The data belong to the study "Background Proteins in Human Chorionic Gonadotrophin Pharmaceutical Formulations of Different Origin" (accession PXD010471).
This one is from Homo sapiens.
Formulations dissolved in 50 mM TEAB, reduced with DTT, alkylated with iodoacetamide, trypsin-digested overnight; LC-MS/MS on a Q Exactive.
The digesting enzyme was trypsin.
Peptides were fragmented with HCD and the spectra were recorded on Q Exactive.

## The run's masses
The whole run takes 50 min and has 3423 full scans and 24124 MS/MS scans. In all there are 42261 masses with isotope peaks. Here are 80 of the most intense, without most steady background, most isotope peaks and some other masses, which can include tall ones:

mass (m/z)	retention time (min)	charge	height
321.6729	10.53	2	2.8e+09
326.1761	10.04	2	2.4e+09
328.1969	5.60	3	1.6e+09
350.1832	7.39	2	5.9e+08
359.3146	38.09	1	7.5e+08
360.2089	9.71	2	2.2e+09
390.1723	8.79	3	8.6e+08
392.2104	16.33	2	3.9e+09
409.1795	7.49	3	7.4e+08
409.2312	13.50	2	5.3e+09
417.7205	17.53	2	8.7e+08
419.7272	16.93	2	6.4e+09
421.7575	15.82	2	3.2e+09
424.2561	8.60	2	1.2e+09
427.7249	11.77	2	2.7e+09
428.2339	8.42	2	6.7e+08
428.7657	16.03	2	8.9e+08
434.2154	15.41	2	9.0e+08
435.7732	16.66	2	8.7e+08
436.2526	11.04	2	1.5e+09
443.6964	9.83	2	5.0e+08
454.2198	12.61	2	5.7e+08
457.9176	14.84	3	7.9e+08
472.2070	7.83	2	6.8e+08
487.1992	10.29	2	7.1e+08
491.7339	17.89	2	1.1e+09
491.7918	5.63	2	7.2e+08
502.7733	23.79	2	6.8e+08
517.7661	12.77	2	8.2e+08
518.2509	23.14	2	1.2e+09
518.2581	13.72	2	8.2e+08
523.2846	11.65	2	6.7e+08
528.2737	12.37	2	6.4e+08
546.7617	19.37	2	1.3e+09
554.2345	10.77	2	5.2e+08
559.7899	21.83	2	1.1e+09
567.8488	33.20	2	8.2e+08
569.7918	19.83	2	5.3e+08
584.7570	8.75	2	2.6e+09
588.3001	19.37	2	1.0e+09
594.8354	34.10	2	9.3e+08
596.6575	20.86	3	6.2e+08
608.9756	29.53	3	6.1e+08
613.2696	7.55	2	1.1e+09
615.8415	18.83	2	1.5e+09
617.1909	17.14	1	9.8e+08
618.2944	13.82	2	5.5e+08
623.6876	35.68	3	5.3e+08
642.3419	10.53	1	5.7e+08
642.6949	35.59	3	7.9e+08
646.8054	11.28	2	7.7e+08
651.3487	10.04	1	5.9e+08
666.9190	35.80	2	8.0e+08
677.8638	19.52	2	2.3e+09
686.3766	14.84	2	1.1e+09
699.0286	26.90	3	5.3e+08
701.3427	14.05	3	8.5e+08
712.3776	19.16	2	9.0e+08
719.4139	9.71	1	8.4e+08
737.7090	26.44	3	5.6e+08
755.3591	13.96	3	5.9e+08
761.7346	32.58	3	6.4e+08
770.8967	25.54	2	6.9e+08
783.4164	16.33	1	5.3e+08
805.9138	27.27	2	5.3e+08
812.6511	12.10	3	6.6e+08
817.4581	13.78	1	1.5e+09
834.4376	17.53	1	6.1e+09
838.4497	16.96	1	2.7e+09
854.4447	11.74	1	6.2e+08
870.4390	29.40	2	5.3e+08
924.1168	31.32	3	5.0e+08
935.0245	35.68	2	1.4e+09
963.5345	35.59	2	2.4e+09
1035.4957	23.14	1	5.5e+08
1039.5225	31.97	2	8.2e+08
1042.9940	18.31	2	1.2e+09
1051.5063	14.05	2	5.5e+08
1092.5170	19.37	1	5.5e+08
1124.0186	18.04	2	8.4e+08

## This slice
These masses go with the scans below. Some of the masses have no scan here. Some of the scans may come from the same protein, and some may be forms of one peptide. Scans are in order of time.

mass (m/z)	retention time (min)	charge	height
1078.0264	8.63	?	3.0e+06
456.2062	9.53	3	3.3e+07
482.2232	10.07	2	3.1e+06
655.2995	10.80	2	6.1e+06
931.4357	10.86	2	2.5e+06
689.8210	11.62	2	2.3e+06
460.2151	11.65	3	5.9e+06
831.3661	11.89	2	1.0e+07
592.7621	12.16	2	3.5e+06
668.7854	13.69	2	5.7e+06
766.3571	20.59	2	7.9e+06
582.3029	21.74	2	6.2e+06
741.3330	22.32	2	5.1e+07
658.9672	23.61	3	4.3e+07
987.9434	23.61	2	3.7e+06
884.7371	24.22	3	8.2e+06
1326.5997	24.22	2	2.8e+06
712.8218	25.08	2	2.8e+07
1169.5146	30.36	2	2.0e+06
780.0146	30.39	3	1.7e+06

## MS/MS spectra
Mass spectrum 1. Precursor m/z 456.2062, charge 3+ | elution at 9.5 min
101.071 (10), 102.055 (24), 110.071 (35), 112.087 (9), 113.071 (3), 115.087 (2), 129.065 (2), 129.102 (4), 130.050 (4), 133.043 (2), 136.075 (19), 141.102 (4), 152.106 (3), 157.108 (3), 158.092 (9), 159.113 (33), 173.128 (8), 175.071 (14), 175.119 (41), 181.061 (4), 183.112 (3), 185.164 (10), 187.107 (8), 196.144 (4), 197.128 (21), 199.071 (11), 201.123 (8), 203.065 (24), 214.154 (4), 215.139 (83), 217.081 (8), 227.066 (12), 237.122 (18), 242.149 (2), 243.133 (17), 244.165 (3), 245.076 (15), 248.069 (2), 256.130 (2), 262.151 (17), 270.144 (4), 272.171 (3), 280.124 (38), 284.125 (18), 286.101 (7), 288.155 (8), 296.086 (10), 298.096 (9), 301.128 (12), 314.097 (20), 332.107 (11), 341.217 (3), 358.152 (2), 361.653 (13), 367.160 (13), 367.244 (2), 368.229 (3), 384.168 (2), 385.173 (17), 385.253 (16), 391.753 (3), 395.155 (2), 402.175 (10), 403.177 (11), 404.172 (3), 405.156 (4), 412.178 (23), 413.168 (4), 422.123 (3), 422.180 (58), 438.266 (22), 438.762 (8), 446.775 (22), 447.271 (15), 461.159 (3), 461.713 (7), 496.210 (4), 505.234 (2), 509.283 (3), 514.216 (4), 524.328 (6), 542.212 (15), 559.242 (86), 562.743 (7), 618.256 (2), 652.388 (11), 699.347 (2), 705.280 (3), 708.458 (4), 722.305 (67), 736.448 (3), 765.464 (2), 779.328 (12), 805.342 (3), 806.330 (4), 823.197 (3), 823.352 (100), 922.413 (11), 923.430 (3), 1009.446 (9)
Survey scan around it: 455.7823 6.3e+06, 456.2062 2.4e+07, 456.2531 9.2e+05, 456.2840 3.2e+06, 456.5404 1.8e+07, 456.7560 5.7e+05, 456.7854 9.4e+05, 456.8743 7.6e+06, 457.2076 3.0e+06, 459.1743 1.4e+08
Annotated peaks:
175.12  y1
262.15  y2
422.18  y3
559.24  y4
280.12  y4^2+
722.31  y5
361.65  y5^2+
823.35  y6
412.18  y6^2+
922.41  y7
461.71  y7^2+
1009.45  y8
505.23  y8^2+
562.74  y9^2+
243.13  b2
157.11  y1-18
158.09  y1-17
404.17  y3-18
405.16  y3-17
542.21  y4-17
705.28  y5-17
805.34  y6-18
806.33  y6-17
403.18  y6-18^2+
618.26  y10-18^2+
215.14  a2
159.11  int(SV-28)
173.13  int(VT-28)
175.07  int(DS-28)
183.11  int(VT-18)
187.11  int(SV)
201.12  int(VT)
203.07  int(DS)
217.08  int(ED-28)
227.07  int(ED-18)
245.08  int(ED)
248.07  int(C(cam)S)
270.14  int(SVT-18)
288.16  int(SVT)
298.10  int(HC(cam))
301.13  int(YH)
314.10  int(EDS-18)
332.11  int(EDS)
384.17  int(TYH-18)
402.18  int(TYH)
461.16  int(YHC(cam))
102.06  Imm-E
110.07  Imm-H
112.09  Imm-R-17
133.04  Imm-C(cam)
136.08  Imm-Y
Candidate sequences: {"LEDSVTYHC(cam)SR": 0.99}
Protein: Complement factor B (CFB, P00751)

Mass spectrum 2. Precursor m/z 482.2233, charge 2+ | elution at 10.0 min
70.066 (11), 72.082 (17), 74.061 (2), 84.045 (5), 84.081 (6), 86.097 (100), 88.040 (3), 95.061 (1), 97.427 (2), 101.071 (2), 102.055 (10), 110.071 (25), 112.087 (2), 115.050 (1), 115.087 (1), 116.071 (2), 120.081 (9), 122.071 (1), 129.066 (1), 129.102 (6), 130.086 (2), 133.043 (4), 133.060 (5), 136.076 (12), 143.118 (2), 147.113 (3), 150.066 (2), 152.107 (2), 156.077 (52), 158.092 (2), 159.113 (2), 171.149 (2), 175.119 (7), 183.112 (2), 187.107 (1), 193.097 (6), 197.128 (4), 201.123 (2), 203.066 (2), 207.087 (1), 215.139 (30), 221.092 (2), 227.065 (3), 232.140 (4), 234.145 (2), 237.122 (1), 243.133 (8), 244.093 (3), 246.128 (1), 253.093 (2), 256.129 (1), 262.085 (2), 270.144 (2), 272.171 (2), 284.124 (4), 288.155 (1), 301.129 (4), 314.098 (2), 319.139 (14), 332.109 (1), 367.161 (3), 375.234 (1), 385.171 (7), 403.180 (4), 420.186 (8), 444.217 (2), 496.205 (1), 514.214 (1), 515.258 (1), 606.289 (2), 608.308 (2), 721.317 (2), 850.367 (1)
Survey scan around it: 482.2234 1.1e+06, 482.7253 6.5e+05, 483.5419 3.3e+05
Relative to scan 1, this peptide measures about 403.16 Da lighter. Recurring here: that scan's b2. Moved by the same mass: that scan's y4 to 156.08 (y1 here), y5 to 319.14 (y2 here), y6 to 420.19 (y3 here), y8 to 606.29 (y5 here).
Annotated peaks:
156.08  y1
319.14  y2
420.19  y3
606.29  y5
721.32  y6
850.37  y7
243.13  b2
301.13  y2-18
215.14  a2
159.11  int(SV-28)
183.11  int(VT-18)
187.11  int(SV)
201.12  int(VT)
203.07  int(DS)
270.14  int(SVT-18)
288.16  int(SVT)
314.10  int(EDS-18)
332.11  int(EDS)
403.18  int(DSVT)
72.08  Imm-V
74.06  Imm-T
84.05  Imm-E-18
86.10  Imm-L/I
88.04  Imm-D
102.06  Imm-E
110.07  Imm-H
136.08  Imm-Y
Candidate sequences: {"LEDSVTYH": 0.98}
Protein: Complement factor B (CFB, P00751)

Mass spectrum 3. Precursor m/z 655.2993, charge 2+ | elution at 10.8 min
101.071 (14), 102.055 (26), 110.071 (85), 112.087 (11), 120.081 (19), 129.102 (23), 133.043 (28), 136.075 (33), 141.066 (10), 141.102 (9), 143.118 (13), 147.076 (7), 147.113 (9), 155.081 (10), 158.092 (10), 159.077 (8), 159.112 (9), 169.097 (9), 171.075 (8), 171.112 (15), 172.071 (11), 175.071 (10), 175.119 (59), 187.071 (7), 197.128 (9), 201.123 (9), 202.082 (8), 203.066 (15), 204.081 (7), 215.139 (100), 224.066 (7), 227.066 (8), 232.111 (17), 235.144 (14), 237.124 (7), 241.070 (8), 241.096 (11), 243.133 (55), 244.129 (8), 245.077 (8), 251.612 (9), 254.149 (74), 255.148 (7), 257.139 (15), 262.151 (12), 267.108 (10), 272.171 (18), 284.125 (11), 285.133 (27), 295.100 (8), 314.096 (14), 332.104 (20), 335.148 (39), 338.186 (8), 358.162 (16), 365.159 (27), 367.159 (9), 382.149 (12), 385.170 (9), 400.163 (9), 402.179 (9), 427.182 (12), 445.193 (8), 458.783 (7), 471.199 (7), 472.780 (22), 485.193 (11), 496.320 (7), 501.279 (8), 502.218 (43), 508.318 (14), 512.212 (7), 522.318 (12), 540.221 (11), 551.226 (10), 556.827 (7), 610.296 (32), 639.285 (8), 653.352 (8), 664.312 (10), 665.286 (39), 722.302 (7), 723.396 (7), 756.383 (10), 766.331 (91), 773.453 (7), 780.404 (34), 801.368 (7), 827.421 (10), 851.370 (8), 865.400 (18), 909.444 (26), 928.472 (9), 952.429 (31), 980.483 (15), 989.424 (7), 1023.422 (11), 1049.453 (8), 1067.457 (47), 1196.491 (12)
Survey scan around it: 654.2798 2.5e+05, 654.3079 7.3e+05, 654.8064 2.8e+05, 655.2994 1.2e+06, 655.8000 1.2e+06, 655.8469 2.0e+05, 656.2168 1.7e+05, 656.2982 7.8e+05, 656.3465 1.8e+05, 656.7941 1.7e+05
Against scan 1, the neutral mass is about 57.01 Da lighter. Recurring here: scan 1's b2, y1 and y2. Shifted by that mass: scan 1's y3 to 365.16, y4 to 502.22, y5 to 665.29, y6 to 766.33, y7 to 865.40.
Annotated peaks:
175.12  y1
262.15  y2
365.16  y3
502.22  y4
665.29  y5
766.33  y6
865.40  y7
952.43  y8
1067.46  y9
1196.49  y10
243.13  b2
358.16  b3
445.19  b4
158.09  y1-17
485.19  y4-17
1049.45  y9-18
427.18  b4-18
215.14  a2
175.07  int(DS-28)
201.12  int(VT)
203.07  int(DS)
227.07  int(ED-18)
245.08  int(ED)
402.18  int(TYH)
102.06  Imm-E
110.07  Imm-H
112.09  Imm-R-17
136.08  Imm-Y
Candidate sequences: {"LEDSVTYHCSR": 0.99}
Protein: Complement factor B (CFB, P00751)

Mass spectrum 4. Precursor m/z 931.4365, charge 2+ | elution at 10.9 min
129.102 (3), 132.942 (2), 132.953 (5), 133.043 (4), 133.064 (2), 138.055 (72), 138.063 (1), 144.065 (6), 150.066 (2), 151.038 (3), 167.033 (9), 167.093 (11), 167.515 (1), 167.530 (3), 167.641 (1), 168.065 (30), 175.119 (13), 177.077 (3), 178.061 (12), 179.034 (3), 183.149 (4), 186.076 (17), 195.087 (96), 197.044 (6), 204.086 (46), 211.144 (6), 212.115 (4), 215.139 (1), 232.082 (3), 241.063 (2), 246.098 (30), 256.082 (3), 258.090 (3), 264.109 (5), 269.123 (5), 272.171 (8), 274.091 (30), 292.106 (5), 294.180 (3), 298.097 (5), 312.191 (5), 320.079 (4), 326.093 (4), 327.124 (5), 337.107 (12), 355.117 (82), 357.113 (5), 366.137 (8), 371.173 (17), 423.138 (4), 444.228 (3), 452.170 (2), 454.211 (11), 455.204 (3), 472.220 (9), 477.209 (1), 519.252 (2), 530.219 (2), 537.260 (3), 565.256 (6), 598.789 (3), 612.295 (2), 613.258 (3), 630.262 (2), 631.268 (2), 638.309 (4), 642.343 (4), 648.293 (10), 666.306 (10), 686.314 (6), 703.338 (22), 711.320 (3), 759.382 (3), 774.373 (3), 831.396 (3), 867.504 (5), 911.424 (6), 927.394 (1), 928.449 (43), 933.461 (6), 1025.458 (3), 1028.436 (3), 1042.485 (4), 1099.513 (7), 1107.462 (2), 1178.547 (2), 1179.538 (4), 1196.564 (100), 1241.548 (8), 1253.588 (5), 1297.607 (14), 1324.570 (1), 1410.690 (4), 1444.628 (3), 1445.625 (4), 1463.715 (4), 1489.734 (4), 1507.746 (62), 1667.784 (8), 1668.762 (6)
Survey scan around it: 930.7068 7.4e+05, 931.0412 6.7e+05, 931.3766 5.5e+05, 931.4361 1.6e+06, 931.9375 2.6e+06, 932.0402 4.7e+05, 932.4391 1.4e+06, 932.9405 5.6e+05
Annotated peaks:
175.12  y1
519.25  y4
703.34  y6
774.37  y7
831.40  y8
928.45  y9
1042.49  y10
1099.51  y11
1196.56  y12
598.79  y12^2+
1297.61  y13
1410.69  y14
1507.75  y15
1667.78  y16
195.09  b2
355.12  b3
452.17  b4
565.26  b5
666.31  b6
686.31  y6-17
911.42  y9-17
1025.46  y10-17
1178.55  y12-18
1179.54  y12-17
1489.73  y15-18
177.08  b2-18
337.11  b3-18
648.29  b6-18
167.09  a2
327.12  a3
537.26  a5
638.31  a6
183.15  int(PL-28)
211.14  int(PL)
215.14  int(LT)
258.09  int(C(cam)P)
269.12  int(PGN)
294.18  int(PLT-18)
298.10  int(HC(cam))
312.19  int(PLT)
371.17  int(C(cam)PL)
472.22  int(C(cam)PLT)
133.04  Imm-C(cam)
Candidate sequences: {"GHC(cam)PLTPGNPGAPSSQER": 0.99}
Protein: IGF-like family receptor 1 (IGFLR1, Q9H665)

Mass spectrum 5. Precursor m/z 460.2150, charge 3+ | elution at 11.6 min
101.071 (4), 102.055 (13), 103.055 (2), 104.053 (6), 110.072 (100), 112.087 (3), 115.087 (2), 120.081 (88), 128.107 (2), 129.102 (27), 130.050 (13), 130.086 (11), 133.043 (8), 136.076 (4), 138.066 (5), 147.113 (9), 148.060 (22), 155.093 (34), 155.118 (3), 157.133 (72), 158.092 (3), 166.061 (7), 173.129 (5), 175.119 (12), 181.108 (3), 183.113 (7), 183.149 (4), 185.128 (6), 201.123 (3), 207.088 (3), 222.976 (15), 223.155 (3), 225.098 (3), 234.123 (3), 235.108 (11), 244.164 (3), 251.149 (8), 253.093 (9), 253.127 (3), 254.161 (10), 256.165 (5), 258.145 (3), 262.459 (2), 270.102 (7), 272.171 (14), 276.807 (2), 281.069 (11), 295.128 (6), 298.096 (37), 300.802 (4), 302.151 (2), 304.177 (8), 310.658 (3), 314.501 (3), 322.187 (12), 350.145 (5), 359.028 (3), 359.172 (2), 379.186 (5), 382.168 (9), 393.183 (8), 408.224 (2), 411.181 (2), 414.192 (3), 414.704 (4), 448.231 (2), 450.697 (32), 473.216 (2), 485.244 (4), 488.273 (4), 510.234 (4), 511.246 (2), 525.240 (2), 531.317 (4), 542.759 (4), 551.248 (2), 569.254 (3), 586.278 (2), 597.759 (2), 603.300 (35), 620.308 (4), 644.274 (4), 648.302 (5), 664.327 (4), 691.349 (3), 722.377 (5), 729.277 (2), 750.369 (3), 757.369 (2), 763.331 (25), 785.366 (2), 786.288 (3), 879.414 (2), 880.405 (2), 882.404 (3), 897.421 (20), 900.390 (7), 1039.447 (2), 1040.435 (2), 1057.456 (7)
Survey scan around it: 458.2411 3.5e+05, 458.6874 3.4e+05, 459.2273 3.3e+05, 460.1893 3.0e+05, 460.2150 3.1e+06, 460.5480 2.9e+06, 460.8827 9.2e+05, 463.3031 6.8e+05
Annotated peaks:
148.06  y1
295.13  y2
644.27  y5
897.42  y7
1057.46  y8
597.76  y9^2+
185.13  b2
322.19  b3
485.24  b8^2+
542.76  b9^2+
130.05  y1-18
879.41  y7-18
1039.45  y8-18
1040.44  y8-17
304.18  b3-18
157.13  a2
223.16  int(IH-28)
225.10  int(HD-28)
251.15  int(IH)
253.09  int(HD)
254.16  int(PR)
270.10  int(HC(cam)-28)
298.10  int(HC(cam))
350.15  int(PHD)
411.18  int(IHC(cam))
414.19  int(C(cam)PR)
488.27  int(PRPH)
511.25  int(C(cam)PRP)
551.25  int(HC(cam)PR)
603.30  int(PRPHD)
750.37  int(PRPHDF)
102.06  Imm-E
110.07  Imm-H
112.09  Imm-R-17
120.08  Imm-F
133.04  Imm-C(cam)
Candidate sequences: {"AIHC(cam)PRPHDFE": 0.99}
Protein: Complement factor B (CFB, P00751)

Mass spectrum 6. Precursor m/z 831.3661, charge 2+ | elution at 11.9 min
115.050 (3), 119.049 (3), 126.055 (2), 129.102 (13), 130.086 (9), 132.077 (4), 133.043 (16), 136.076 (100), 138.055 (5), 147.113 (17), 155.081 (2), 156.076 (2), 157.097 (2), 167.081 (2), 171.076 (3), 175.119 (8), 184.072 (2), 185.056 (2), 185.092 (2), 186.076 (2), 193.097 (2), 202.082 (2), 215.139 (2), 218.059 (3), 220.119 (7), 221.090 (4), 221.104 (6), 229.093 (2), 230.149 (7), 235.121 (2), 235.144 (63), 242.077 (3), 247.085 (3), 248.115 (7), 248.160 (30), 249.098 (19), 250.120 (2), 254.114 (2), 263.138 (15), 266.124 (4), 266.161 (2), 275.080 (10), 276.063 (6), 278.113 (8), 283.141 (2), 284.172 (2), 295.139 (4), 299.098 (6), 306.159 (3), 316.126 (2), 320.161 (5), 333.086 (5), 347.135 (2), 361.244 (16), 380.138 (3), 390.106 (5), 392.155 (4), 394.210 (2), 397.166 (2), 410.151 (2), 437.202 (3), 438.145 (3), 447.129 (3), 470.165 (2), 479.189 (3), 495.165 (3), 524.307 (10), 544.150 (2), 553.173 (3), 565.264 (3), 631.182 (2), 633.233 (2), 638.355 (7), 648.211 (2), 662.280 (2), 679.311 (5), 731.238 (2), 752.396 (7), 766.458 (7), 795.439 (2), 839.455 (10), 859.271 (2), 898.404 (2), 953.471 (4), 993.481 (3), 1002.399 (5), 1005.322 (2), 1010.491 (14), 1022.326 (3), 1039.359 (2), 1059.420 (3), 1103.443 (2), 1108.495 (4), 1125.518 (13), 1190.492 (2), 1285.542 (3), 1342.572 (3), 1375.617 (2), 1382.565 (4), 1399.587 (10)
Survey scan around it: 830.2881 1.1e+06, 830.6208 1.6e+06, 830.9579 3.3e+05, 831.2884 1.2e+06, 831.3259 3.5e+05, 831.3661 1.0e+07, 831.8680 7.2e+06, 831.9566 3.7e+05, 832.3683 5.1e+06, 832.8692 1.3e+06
Annotated peaks:
147.11  y1
248.16  y2
361.24  y3
524.31  y4
638.36  y5
752.40  y6
953.47  y8
1010.49  y9
1125.52  y10
1285.54  y11
1342.57  y12
1399.59  y13
263.14  b2
320.16  b3
129.10  y1-18
130.09  y1-17
230.15  y2-18
1108.50  y10-17
1382.57  y13-17
235.14  a2
115.05  int(GG)
184.07  int(NS-18)
193.10  int(YG-28)
202.08  int(NS)
215.14  int(LT)
218.06  int(GC(cam))
221.09  int(YG)
229.09  int(NN)
250.12  int(NY-28)
275.08  int(GGC(cam))
276.06  int(C(cam)D)
278.11  int(NY)
316.13  int(NSN)
333.09  int(GC(cam)D)
390.11  int(GGC(cam)D)
392.16  int(NNY)
438.15  int(YGGC(cam))
447.13  int(C(cam)DGN)
479.19  int(SNNY)
133.04  Imm-C(cam)
136.08  Imm-Y
Candidate sequences: {"VYGGC(cam)DGNSNNYLTK": 0.99}
Protein: Kunitz-type protease inhibitor 2 (SPINT2, O43291)

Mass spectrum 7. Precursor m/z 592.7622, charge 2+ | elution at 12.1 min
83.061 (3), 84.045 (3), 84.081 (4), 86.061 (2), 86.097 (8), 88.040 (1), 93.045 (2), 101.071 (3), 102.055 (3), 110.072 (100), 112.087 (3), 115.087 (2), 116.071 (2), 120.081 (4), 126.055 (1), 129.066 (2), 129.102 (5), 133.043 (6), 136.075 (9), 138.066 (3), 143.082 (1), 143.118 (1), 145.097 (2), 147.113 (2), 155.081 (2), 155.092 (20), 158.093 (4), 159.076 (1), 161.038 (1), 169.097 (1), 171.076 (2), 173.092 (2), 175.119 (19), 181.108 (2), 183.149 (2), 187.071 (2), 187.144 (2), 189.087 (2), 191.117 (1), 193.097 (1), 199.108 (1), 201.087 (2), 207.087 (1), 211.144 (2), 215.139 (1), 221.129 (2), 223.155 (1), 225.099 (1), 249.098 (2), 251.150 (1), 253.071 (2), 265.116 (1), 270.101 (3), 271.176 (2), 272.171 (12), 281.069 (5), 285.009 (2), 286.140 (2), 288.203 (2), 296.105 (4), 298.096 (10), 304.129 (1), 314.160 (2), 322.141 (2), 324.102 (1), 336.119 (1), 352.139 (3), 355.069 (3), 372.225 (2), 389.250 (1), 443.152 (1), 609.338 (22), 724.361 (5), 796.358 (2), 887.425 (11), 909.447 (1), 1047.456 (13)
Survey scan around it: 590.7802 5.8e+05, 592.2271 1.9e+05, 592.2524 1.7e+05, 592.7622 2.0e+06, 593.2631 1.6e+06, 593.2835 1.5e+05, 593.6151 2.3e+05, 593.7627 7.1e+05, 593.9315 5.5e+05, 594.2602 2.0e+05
Annotated peaks:
175.12  y1
288.20  y2
389.25  y3
609.34  y5
724.36  y6
887.43  y7
1047.46  y8
298.10  b2
158.09  y1-17
271.18  y2-17
372.23  y3-17
443.15  b3-18
270.10  a2
187.14  int(TL-28)
215.14  int(TL)
265.12  int(YT)
296.11  int(C(cam)Y-28)
304.13  int(GYT-18)
322.14  int(GYT)
324.10  int(C(cam)Y)
336.12  int(YDG)
86.10  Imm-L/I
88.04  Imm-D
110.07  Imm-H
112.09  Imm-R-17
133.04  Imm-C(cam)
136.08  Imm-Y
Candidate sequences: {"HC(cam)YDGYTLR": 0.99}
Protein: Complement factor B (CFB, P00751)

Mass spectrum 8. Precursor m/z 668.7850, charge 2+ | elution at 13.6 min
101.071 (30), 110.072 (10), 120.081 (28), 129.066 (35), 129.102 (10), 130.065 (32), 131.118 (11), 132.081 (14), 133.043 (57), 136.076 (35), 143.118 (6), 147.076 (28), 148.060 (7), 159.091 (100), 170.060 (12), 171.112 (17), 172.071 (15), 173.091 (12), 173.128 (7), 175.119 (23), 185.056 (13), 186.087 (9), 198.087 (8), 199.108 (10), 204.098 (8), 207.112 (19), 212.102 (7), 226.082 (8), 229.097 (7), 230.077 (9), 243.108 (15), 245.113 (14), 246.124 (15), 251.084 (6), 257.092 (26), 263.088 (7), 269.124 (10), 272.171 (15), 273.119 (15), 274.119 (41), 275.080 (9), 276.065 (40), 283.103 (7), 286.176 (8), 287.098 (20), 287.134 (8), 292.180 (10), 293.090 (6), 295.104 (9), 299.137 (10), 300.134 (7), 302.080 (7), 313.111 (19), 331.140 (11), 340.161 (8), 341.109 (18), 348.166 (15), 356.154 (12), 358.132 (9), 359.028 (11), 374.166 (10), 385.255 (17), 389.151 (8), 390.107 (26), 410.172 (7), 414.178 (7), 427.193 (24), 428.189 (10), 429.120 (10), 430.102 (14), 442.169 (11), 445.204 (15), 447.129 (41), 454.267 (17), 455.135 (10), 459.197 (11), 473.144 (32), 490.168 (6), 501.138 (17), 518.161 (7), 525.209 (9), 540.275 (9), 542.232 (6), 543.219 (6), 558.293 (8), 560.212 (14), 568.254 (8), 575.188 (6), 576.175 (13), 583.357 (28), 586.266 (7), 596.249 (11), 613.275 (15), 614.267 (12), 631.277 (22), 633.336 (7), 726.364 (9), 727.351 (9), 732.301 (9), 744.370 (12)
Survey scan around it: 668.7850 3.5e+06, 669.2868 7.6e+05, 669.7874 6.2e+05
Annotated peaks:
147.08  y2
204.10  y3
274.12  b2
331.14  b3
459.20  b4
631.28  b6
744.37  b7
129.07  y2-18
186.09  y3-18
575.19  y6-18
576.18  y6-17
442.17  b4-17
542.23  b5-18
543.22  b5-17
613.28  b6-18
726.36  b7-18
727.35  b7-17
246.12  a2
243.11  int(NGA)
269.12  int(GQT-18)
273.12  int(SGQ)
286.18  int(TAI)
287.10  int(DNG)
287.13  int(GQT)
374.17  int(SGQT)
389.15  int(IC(cam)D)
390.11  int(C(cam)DN)
447.13  int(C(cam)DNG)
101.07  Imm-Q
133.04  Imm-C(cam)
159.09  Imm-W
Candidate sequences: {"WSGQTAIC(cam)DNGAG": 0.99}
Protein: Complement factor B (CFB, P00751)

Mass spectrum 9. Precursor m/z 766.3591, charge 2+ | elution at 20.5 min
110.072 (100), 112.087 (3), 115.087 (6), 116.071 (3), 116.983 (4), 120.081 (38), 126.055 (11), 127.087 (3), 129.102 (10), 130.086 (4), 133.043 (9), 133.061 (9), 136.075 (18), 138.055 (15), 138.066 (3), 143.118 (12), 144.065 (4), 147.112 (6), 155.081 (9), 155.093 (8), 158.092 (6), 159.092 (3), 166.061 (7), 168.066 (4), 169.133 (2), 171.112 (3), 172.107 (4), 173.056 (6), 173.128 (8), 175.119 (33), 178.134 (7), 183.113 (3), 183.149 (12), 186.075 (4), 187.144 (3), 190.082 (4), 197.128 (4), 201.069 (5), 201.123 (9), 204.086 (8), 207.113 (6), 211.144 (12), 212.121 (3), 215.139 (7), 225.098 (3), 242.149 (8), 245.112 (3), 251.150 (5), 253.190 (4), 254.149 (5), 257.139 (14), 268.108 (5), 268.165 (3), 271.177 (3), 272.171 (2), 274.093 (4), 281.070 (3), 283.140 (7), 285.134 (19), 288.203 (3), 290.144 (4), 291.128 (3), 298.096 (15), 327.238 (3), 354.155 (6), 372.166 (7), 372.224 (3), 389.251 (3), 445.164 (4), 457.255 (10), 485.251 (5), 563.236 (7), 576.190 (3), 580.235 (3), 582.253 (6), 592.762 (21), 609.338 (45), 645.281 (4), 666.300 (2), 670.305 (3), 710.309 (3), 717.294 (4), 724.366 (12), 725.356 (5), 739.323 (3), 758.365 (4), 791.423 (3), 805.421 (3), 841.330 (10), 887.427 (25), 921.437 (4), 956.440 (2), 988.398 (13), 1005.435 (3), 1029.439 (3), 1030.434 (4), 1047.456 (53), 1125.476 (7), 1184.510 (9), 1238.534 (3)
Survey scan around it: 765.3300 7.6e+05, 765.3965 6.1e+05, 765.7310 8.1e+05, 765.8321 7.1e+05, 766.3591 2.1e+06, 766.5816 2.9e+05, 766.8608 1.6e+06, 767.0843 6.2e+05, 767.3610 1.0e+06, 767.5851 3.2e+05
Relative to scan 7, this peptide measures about 347.19 Da heavier. The peaks in common include scan 7's y1, y2, y3, y5, y6, y7 and y8. Moved by the same mass: that scan's b2 to 645.28 (b5 here).
Annotated peaks:
175.12  y1
288.20  y2
389.25  y3
609.34  y5
724.37  y6
887.43  y7
1047.46  y8
1184.51  y9
592.76  y9^2+
666.30  y10^2+
201.12  b2
485.25  b4
645.28  b5
158.09  y1-17
271.18  y2-17
372.22  y3-17
1029.44  y8-18
1030.43  y8-17
183.11  b2-18
173.13  a2
457.26  a4
173.06  int(DG)
187.14  int(TL-28)
197.13  int(TL-18)
215.14  int(TL)
257.14  int(FH-28)
285.13  int(FH)
298.10  int(HC(cam))
354.16  int(SFH-18)
372.17  int(SFH)
445.16  int(FHC(cam))
576.19  int(HC(cam)YD)
110.07  Imm-H
112.09  Imm-R-17
120.08  Imm-F
133.04  Imm-C(cam)
136.08  Imm-Y
Candidate sequences: {"ISFHC(cam)YDGYTLR": 0.99}
Protein: Complement factor B (CFB, P00751)

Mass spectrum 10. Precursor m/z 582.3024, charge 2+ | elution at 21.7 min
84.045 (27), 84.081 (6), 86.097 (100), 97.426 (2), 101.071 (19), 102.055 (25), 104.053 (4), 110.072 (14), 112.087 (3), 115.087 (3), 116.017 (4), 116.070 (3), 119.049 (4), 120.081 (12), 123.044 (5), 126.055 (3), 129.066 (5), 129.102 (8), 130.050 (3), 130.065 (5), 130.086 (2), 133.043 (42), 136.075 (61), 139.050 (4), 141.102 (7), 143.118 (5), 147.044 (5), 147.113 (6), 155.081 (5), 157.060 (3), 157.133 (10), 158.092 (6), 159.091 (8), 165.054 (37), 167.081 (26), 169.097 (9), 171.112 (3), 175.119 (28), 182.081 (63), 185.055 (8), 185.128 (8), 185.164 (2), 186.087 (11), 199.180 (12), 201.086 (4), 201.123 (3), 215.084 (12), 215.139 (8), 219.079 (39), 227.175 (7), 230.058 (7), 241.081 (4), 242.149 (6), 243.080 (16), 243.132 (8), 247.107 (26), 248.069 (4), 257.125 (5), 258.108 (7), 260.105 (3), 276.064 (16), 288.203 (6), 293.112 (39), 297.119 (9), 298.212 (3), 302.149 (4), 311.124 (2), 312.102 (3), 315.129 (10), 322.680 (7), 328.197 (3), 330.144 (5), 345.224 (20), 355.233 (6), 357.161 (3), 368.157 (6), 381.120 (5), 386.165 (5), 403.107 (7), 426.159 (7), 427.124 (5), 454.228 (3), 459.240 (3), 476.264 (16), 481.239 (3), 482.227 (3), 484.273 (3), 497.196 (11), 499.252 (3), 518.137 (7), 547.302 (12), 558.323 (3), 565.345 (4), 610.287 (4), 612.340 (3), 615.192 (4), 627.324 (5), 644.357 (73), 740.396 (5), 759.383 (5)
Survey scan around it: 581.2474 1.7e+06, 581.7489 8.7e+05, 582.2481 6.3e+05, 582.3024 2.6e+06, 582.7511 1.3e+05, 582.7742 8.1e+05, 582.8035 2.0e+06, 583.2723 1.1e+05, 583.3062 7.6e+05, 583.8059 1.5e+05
Annotated peaks:
182.08  y1
311.12  y2
227.18  b2
355.23  b3
484.27  b4
740.40  b7
293.11  y2-18
199.18  a2
257.13  int(GQA)
297.12  int(QEG-18)
315.13  int(QEG)
386.17  int(EGQA)
84.05  Imm-E-18
86.10  Imm-L/I
101.07  Imm-Q
102.06  Imm-E
136.08  Imm-Y
Candidate sequences: {"LLQEGQALEY": 0.70}
Protein: Complement factor B (CFB, P00751), if the peptide is right

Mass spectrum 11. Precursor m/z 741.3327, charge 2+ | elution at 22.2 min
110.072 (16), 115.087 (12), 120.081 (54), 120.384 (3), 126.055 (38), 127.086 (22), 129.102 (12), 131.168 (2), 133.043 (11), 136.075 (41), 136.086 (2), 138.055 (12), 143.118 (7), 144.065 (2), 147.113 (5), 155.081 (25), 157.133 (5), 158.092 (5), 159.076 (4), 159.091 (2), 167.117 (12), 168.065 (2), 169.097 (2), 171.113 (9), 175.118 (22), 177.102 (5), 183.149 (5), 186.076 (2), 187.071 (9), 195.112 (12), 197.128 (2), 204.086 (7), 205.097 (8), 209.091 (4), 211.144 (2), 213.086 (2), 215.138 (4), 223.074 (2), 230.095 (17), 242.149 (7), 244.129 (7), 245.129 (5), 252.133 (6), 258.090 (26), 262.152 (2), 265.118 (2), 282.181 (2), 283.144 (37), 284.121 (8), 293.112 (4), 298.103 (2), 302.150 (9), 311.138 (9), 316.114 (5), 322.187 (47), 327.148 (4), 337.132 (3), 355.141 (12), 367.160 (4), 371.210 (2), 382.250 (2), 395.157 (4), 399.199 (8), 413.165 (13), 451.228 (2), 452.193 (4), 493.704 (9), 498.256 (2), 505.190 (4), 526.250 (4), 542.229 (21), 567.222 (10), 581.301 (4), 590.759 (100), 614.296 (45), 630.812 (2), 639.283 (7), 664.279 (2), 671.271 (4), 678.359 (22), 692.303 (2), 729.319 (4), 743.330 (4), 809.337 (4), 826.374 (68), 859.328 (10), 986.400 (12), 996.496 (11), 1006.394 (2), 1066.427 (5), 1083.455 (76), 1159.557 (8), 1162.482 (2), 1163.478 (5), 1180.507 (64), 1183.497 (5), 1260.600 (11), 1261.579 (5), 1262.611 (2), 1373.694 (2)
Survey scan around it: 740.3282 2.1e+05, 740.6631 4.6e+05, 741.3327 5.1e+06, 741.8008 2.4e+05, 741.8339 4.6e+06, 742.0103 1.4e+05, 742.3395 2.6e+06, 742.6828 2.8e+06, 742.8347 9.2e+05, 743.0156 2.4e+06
Annotated peaks:
175.12  y1
322.19  y2
451.23  y3
614.30  y4
729.32  y5
826.37  y6
986.40  y7
493.70  y7^2+
1083.46  y8
542.23  y8^2+
1180.51  y9
590.76  y9^2+
639.28  y10^2+
205.10  b2
302.15  b3
399.20  b4
158.09  y1-17
809.34  y6-17
1066.43  y8-17
1163.48  y9-17
177.10  a2
371.21  a4
127.09  int(GP-28)
155.08  int(GP)
167.12  int(PP-28)
195.11  int(PP)
213.09  int(PD)
230.10  int(PC(cam)-28)
252.13  int(GPP)
258.09  int(PC(cam))
265.12  int(YE-28)
293.11  int(YE)
355.14  int(PPC(cam))
452.19  int(PPPC(cam))
505.19  int(PDYE)
567.22  int(PPC(cam)PD)
664.28  int(PPPC(cam)PD)
120.08  Imm-F
133.04  Imm-C(cam)
136.08  Imm-Y
Candidate sequences: {"FGPPPC(cam)PDYEFR": 0.99}
Protein: IGF-like family receptor 1 (IGFLR1, Q9H665)

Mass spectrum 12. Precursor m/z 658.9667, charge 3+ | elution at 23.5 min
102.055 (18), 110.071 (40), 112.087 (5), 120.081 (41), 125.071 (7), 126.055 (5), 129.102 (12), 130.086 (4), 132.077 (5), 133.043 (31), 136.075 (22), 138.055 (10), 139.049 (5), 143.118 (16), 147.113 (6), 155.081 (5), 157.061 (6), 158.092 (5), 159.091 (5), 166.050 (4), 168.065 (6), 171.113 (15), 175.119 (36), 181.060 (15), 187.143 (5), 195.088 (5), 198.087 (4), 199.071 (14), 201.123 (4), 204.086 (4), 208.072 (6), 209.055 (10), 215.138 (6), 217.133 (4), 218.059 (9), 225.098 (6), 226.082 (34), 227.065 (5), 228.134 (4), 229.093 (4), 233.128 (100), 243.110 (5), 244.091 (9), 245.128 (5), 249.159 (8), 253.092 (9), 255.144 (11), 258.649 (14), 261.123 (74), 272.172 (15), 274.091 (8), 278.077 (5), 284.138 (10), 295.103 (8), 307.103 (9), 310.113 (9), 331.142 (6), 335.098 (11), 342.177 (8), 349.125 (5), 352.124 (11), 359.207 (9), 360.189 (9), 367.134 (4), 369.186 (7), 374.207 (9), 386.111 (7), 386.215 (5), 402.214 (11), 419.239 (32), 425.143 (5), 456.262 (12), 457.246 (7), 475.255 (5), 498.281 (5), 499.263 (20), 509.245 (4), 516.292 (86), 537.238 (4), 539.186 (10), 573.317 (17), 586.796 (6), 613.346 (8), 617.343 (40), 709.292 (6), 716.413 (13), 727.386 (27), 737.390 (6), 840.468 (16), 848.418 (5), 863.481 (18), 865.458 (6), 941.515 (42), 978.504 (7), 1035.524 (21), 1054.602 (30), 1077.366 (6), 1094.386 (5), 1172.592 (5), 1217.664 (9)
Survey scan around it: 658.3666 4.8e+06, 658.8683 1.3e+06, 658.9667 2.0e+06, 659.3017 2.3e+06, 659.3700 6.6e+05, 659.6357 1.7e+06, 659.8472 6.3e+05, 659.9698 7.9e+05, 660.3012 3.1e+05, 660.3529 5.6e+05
Annotated peaks:
175.12  y1
419.24  y3
516.29  y4
258.65  y4^2+
617.34  y5
716.41  y6
863.48  y7
978.50  y8
1035.52  y9
1172.59  y10
586.80  y10^2+
244.09  b2
158.09  y1-17
402.21  y3-17
498.28  y4-18
499.26  y4-17
226.08  b2-18
227.07  b2-17
386.11  b3-18
1094.39  b10-18
102.06  a1
310.11  int(DHG)
331.14  int(C(cam)GL)
367.13  int(NDH)
425.14  int(DHGD)
110.07  Imm-H
112.09  Imm-R-17
120.08  Imm-F
133.04  Imm-C(cam)
Candidate sequences: {"ENC(cam)GLNDHGDFVTPPFR": 0.99}
Protein: IGF-like family receptor 1 (IGFLR1, Q9H665)

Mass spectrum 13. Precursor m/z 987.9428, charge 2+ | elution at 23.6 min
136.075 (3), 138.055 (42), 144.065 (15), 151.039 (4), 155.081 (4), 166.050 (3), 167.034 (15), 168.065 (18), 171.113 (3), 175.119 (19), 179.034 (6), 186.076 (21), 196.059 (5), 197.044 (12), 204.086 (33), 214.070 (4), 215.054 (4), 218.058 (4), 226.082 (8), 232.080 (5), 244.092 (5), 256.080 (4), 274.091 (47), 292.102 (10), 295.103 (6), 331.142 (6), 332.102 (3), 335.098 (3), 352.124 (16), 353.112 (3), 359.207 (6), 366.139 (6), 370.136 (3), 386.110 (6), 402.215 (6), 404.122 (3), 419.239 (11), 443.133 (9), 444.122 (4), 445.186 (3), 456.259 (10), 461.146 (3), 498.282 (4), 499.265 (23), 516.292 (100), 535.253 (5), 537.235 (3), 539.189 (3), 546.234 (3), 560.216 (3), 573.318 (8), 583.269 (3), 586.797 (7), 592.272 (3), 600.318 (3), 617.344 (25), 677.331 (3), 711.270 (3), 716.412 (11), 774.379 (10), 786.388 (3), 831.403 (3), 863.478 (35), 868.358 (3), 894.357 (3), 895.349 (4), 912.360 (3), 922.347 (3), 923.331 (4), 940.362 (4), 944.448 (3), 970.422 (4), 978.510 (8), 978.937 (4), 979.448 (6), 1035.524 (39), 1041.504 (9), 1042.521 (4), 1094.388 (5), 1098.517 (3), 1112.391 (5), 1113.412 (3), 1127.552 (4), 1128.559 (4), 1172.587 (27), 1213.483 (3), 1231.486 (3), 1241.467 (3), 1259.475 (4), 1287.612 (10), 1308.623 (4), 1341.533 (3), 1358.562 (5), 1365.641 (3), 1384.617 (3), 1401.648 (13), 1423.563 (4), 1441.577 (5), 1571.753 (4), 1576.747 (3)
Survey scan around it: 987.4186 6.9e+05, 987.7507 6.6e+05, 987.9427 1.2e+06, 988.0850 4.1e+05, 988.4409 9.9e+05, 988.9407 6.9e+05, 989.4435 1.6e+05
The same neutral mass as scan 12, in a different charge state and at about the same time. Recurring here: scan 12's y4, y5, y6, y7, y8, y9, y10 and y10^2+.
Annotated peaks:
175.12  y1
419.24  y3
516.29  y4
617.34  y5
716.41  y6
863.48  y7
978.51  y8
1035.52  y9
1172.59  y10
586.80  y10^2+
1287.61  y11
1401.65  y12
1571.75  y14
786.39  y14^2+
244.09  b2
404.12  b3
461.15  b4
940.36  b8
1112.39  b10
1259.48  b11
1358.56  b12
402.22  y3-17
498.28  y4-18
499.27  y4-17
600.32  y5-17
1384.62  y12-17
226.08  b2-18
386.11  b3-18
443.13  b4-18
444.12  b4-17
922.35  b8-18
923.33  b8-17
1094.39  b10-18
1241.47  b11-18
1341.53  b12-17
1441.58  b13-18
912.36  a8
1231.49  a11
978.94  precursor-18^2+
171.11  int(GL)
218.06  int(C(cam)G)
331.14  int(C(cam)GL)
332.10  int(NC(cam)G)
445.19  int(NC(cam)GL)
Candidate sequences: {"ENC(cam)GLNDHGDFVTPPFR": 0.99}
Protein: IGF-like family receptor 1 (IGFLR1, Q9H665)

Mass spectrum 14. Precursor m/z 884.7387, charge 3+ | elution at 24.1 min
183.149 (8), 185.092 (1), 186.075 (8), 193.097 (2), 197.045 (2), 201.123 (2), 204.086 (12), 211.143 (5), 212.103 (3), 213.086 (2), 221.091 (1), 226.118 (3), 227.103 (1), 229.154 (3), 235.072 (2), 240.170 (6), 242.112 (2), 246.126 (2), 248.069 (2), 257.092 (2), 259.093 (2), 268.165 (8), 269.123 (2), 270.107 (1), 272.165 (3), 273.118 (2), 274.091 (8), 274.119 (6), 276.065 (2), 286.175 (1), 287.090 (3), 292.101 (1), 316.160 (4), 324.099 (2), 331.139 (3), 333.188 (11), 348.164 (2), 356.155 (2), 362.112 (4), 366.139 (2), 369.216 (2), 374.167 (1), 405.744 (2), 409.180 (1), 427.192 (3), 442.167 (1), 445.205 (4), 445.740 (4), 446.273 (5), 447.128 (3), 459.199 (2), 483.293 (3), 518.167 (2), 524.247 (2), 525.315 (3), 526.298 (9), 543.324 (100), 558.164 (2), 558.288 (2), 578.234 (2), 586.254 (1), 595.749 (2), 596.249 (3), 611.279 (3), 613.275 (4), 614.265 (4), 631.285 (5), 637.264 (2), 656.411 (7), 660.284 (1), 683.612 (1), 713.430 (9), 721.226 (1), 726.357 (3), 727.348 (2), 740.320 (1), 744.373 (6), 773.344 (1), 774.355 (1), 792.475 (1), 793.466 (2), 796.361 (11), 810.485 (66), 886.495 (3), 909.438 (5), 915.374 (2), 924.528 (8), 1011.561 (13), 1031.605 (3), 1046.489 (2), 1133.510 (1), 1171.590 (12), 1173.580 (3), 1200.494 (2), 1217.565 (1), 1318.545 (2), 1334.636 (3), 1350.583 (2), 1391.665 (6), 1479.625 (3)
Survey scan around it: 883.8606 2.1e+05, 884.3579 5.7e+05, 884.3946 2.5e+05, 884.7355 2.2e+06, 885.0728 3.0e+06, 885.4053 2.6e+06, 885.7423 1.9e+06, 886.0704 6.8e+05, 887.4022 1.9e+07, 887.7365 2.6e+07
Compared with scan 8, this peptide measures about 1315.64 Da heavier. Shared peaks include scan 8's b2, b3, b4, b6 and b7.
Annotated peaks:
333.19  y3
446.27  y4
543.32  y5
272.17  y5^2+
656.41  y6
713.43  y7
810.49  y8
405.74  y8^2+
924.53  y9
1011.56  y10
1171.59  y11
1334.64  y12
1391.67  y13
274.12  b2
331.14  b3
459.20  b4
631.29  b6
744.37  b7
1318.55  b13
316.16  y3-17
525.32  y5-18
526.30  y5-17
792.48  y8-18
793.47  y8-17
442.17  b4-17
613.28  b6-18
614.27  b6-17
726.36  b7-18
727.35  b7-17
246.13  a2
183.15  int(IP-28)
193.10  int(GY-28)
211.14  int(IP)
212.10  int(NP)
221.09  int(GY)
248.07  int(C(cam)S)
268.17  int(PGI)
269.12  int(NPG)
273.12  int(SGQ)
276.07  int(C(cam)D)
286.18  int(TAI)
324.10  int(YC(cam))
356.16  int(SNPG)
362.11  int(C(cam)SN)
369.22  int(PIGT)
374.17  int(SGQT)
447.13  int(C(cam)DNG)
Candidate sequences: {"WSGQTAIC(cam)DNGAGYC(cam)SNPGIPIGTR": 0.99}
Protein: Complement factor B (CFB, P00751)

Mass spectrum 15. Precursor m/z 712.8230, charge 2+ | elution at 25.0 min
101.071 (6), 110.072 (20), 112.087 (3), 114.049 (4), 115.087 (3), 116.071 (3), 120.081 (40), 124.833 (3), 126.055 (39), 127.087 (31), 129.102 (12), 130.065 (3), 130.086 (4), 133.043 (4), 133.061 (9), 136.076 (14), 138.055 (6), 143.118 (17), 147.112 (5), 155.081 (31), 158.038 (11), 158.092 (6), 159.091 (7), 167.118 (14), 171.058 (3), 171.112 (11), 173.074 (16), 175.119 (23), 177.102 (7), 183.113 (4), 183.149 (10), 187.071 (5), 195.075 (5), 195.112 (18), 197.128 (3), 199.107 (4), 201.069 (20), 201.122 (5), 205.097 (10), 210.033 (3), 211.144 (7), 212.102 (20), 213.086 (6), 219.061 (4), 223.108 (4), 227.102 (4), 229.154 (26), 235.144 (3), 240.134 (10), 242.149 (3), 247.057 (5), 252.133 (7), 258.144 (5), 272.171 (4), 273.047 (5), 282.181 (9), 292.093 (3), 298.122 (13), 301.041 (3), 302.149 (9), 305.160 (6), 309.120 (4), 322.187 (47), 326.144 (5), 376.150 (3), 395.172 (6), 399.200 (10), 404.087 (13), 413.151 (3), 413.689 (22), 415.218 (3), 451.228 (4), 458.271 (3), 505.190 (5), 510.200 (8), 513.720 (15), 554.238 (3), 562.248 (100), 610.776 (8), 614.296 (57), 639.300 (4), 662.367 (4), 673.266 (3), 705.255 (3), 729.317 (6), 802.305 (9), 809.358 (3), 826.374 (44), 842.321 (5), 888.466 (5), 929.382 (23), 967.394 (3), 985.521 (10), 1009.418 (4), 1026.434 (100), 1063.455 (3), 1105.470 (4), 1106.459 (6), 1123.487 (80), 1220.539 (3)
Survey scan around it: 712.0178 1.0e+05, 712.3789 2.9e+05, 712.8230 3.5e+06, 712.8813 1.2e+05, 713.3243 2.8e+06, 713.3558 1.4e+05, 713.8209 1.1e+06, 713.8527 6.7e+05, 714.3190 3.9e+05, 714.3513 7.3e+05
Relative to scan 11, this peptide measures about 57.02 Da lighter. The peaks in common include scan 11's b3, b4, y1, y2, y3, y4, y5 and y6. Moved by the same mass, divided by the ion's charge: scan 11's y7 to 929.38, y8 to 1026.43, y8^2+ to 513.72, y9 to 1123.49, y9^2+ to 562.25.
Annotated peaks:
175.12  y1
322.19  y2
451.23  y3
614.30  y4
729.32  y5
826.37  y6
413.69  y6^2+
929.38  y7
1026.43  y8
513.72  y8^2+
1123.49  y9
562.25  y9^2+
1220.54  y10
610.78  y10^2+
205.10  b2
302.15  b3
399.20  b4
158.09  y1-17
305.16  y2-17
1105.47  y9-18
1106.46  y9-17
177.10  a2
127.09  int(GP-28)
155.08  int(GP)
167.12  int(PP-28)
173.07  int(PC-28)
195.11  int(PP)
201.07  int(PC)
213.09  int(PD)
252.13  int(GPP)
298.12  int(PPC)
376.15  int(PDY)
395.17  int(PPPC)
413.15  int(PCPD)
505.19  int(PDYE)
510.20  int(PPCPD)
673.27  int(PPCPDY)
705.26  int(PCPDYE)
112.09  Imm-R-17
120.08  Imm-F
136.08  Imm-Y
Candidate sequences: {"FGPPPCPDYEFR": 0.99}
Protein: IGF-like family receptor 1 (IGFLR1, Q9H665)

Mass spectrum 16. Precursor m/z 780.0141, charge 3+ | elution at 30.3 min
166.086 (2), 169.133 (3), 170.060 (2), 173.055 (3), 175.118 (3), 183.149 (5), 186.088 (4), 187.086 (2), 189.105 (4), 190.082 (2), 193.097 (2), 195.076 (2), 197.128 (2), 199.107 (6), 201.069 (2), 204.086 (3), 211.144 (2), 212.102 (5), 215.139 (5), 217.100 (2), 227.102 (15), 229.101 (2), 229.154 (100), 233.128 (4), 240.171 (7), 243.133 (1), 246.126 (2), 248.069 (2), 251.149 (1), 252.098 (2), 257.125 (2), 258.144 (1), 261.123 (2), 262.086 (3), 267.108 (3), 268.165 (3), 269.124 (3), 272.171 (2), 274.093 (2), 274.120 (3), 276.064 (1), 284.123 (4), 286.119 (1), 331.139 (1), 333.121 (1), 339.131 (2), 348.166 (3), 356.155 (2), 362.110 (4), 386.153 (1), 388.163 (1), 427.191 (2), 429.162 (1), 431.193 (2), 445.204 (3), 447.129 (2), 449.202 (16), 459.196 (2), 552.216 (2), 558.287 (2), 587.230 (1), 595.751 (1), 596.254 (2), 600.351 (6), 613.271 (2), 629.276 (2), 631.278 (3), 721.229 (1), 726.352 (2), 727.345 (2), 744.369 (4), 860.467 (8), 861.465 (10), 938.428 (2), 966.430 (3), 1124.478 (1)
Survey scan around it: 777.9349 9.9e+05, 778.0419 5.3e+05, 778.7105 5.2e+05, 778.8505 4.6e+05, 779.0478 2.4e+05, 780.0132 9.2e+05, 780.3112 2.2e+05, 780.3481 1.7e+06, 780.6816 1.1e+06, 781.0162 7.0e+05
Compared with scan 14, this peptide measures about 314.17 Da lighter. Recurring here: that scan's b2, b3, b4, b6 and b7. Shifted by that mass: that scan's y5 to 229.15 (y2 here).
Annotated peaks:
229.15  y2
274.12  b2
331.14  b3
459.20  b4
631.28  b6
744.37  b7
211.14  y2-18
613.27  b6-18
726.35  b7-18
727.35  b7-17
246.13  a2
186.09  int(GAG)
268.17  int(PGI)
269.12  int(NPG)
356.16  int(SNPG)
362.11  int(C(cam)SN)
447.13  int(C(cam)DNG)
Candidate sequences: {"WSGQTAIC(cam)DNGAGYC(cam)SNPGIPI": 0.90}
Protein: Complement factor B (CFB, P00751)

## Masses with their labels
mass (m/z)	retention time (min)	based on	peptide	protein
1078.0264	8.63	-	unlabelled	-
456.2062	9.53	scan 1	LEDSVTYHC(cam)SR	CFB
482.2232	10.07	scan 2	LEDSVTYH	CFB
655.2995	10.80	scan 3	LEDSVTYHCSR	CFB
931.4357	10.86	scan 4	GHC(cam)PLTPGNPGAPSSQER	IGFLR1
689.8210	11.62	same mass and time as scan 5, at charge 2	AIHC(cam)PRPHDFE	CFB
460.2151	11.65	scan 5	AIHC(cam)PRPHDFE	CFB
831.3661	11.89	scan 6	VYGGC(cam)DGNSNNYLTK	SPINT2
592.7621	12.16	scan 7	HC(cam)YDGYTLR	CFB
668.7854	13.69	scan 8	WSGQTAIC(cam)DNGAG	CFB
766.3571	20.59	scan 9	ISFHC(cam)YDGYTLR	CFB
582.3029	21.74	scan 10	LLQEGQALEY (uncertain)	CFB, if the peptide is right
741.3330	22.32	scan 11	FGPPPC(cam)PDYEFR	IGFLR1
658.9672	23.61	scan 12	ENC(cam)GLNDHGDFVTPPFR	IGFLR1
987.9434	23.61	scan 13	ENC(cam)GLNDHGDFVTPPFR	IGFLR1
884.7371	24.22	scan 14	WSGQTAIC(cam)DNGAGYC(cam)SNPGIPIGTR	CFB
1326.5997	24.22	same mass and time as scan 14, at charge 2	WSGQTAIC(cam)DNGAGYC(cam)SNPGIPIGTR	CFB
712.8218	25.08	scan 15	FGPPPCPDYEFR	IGFLR1
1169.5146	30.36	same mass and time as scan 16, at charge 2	WSGQTAIC(cam)DNGAGYC(cam)SNPGIPI	CFB
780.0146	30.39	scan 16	WSGQTAIC(cam)DNGAGYC(cam)SNPGIPI	CFB

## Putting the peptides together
- Scans 1, 2, 3, 5, 7, 8, 9, 14 and 16: 8 peptides of Complement factor B (CFB, P00751). These scans cover residues 100-110, 127-138, 151-175 and 183-193 of its 764 residues. Scan 10 may belong here too.
- Scans 4, 11, 12, 13 and 15: 3 peptides of IGF-like family receptor 1 (IGFLR1, Q9H665). These scans cover residues 46-74 and 121-138 of its 355 residues.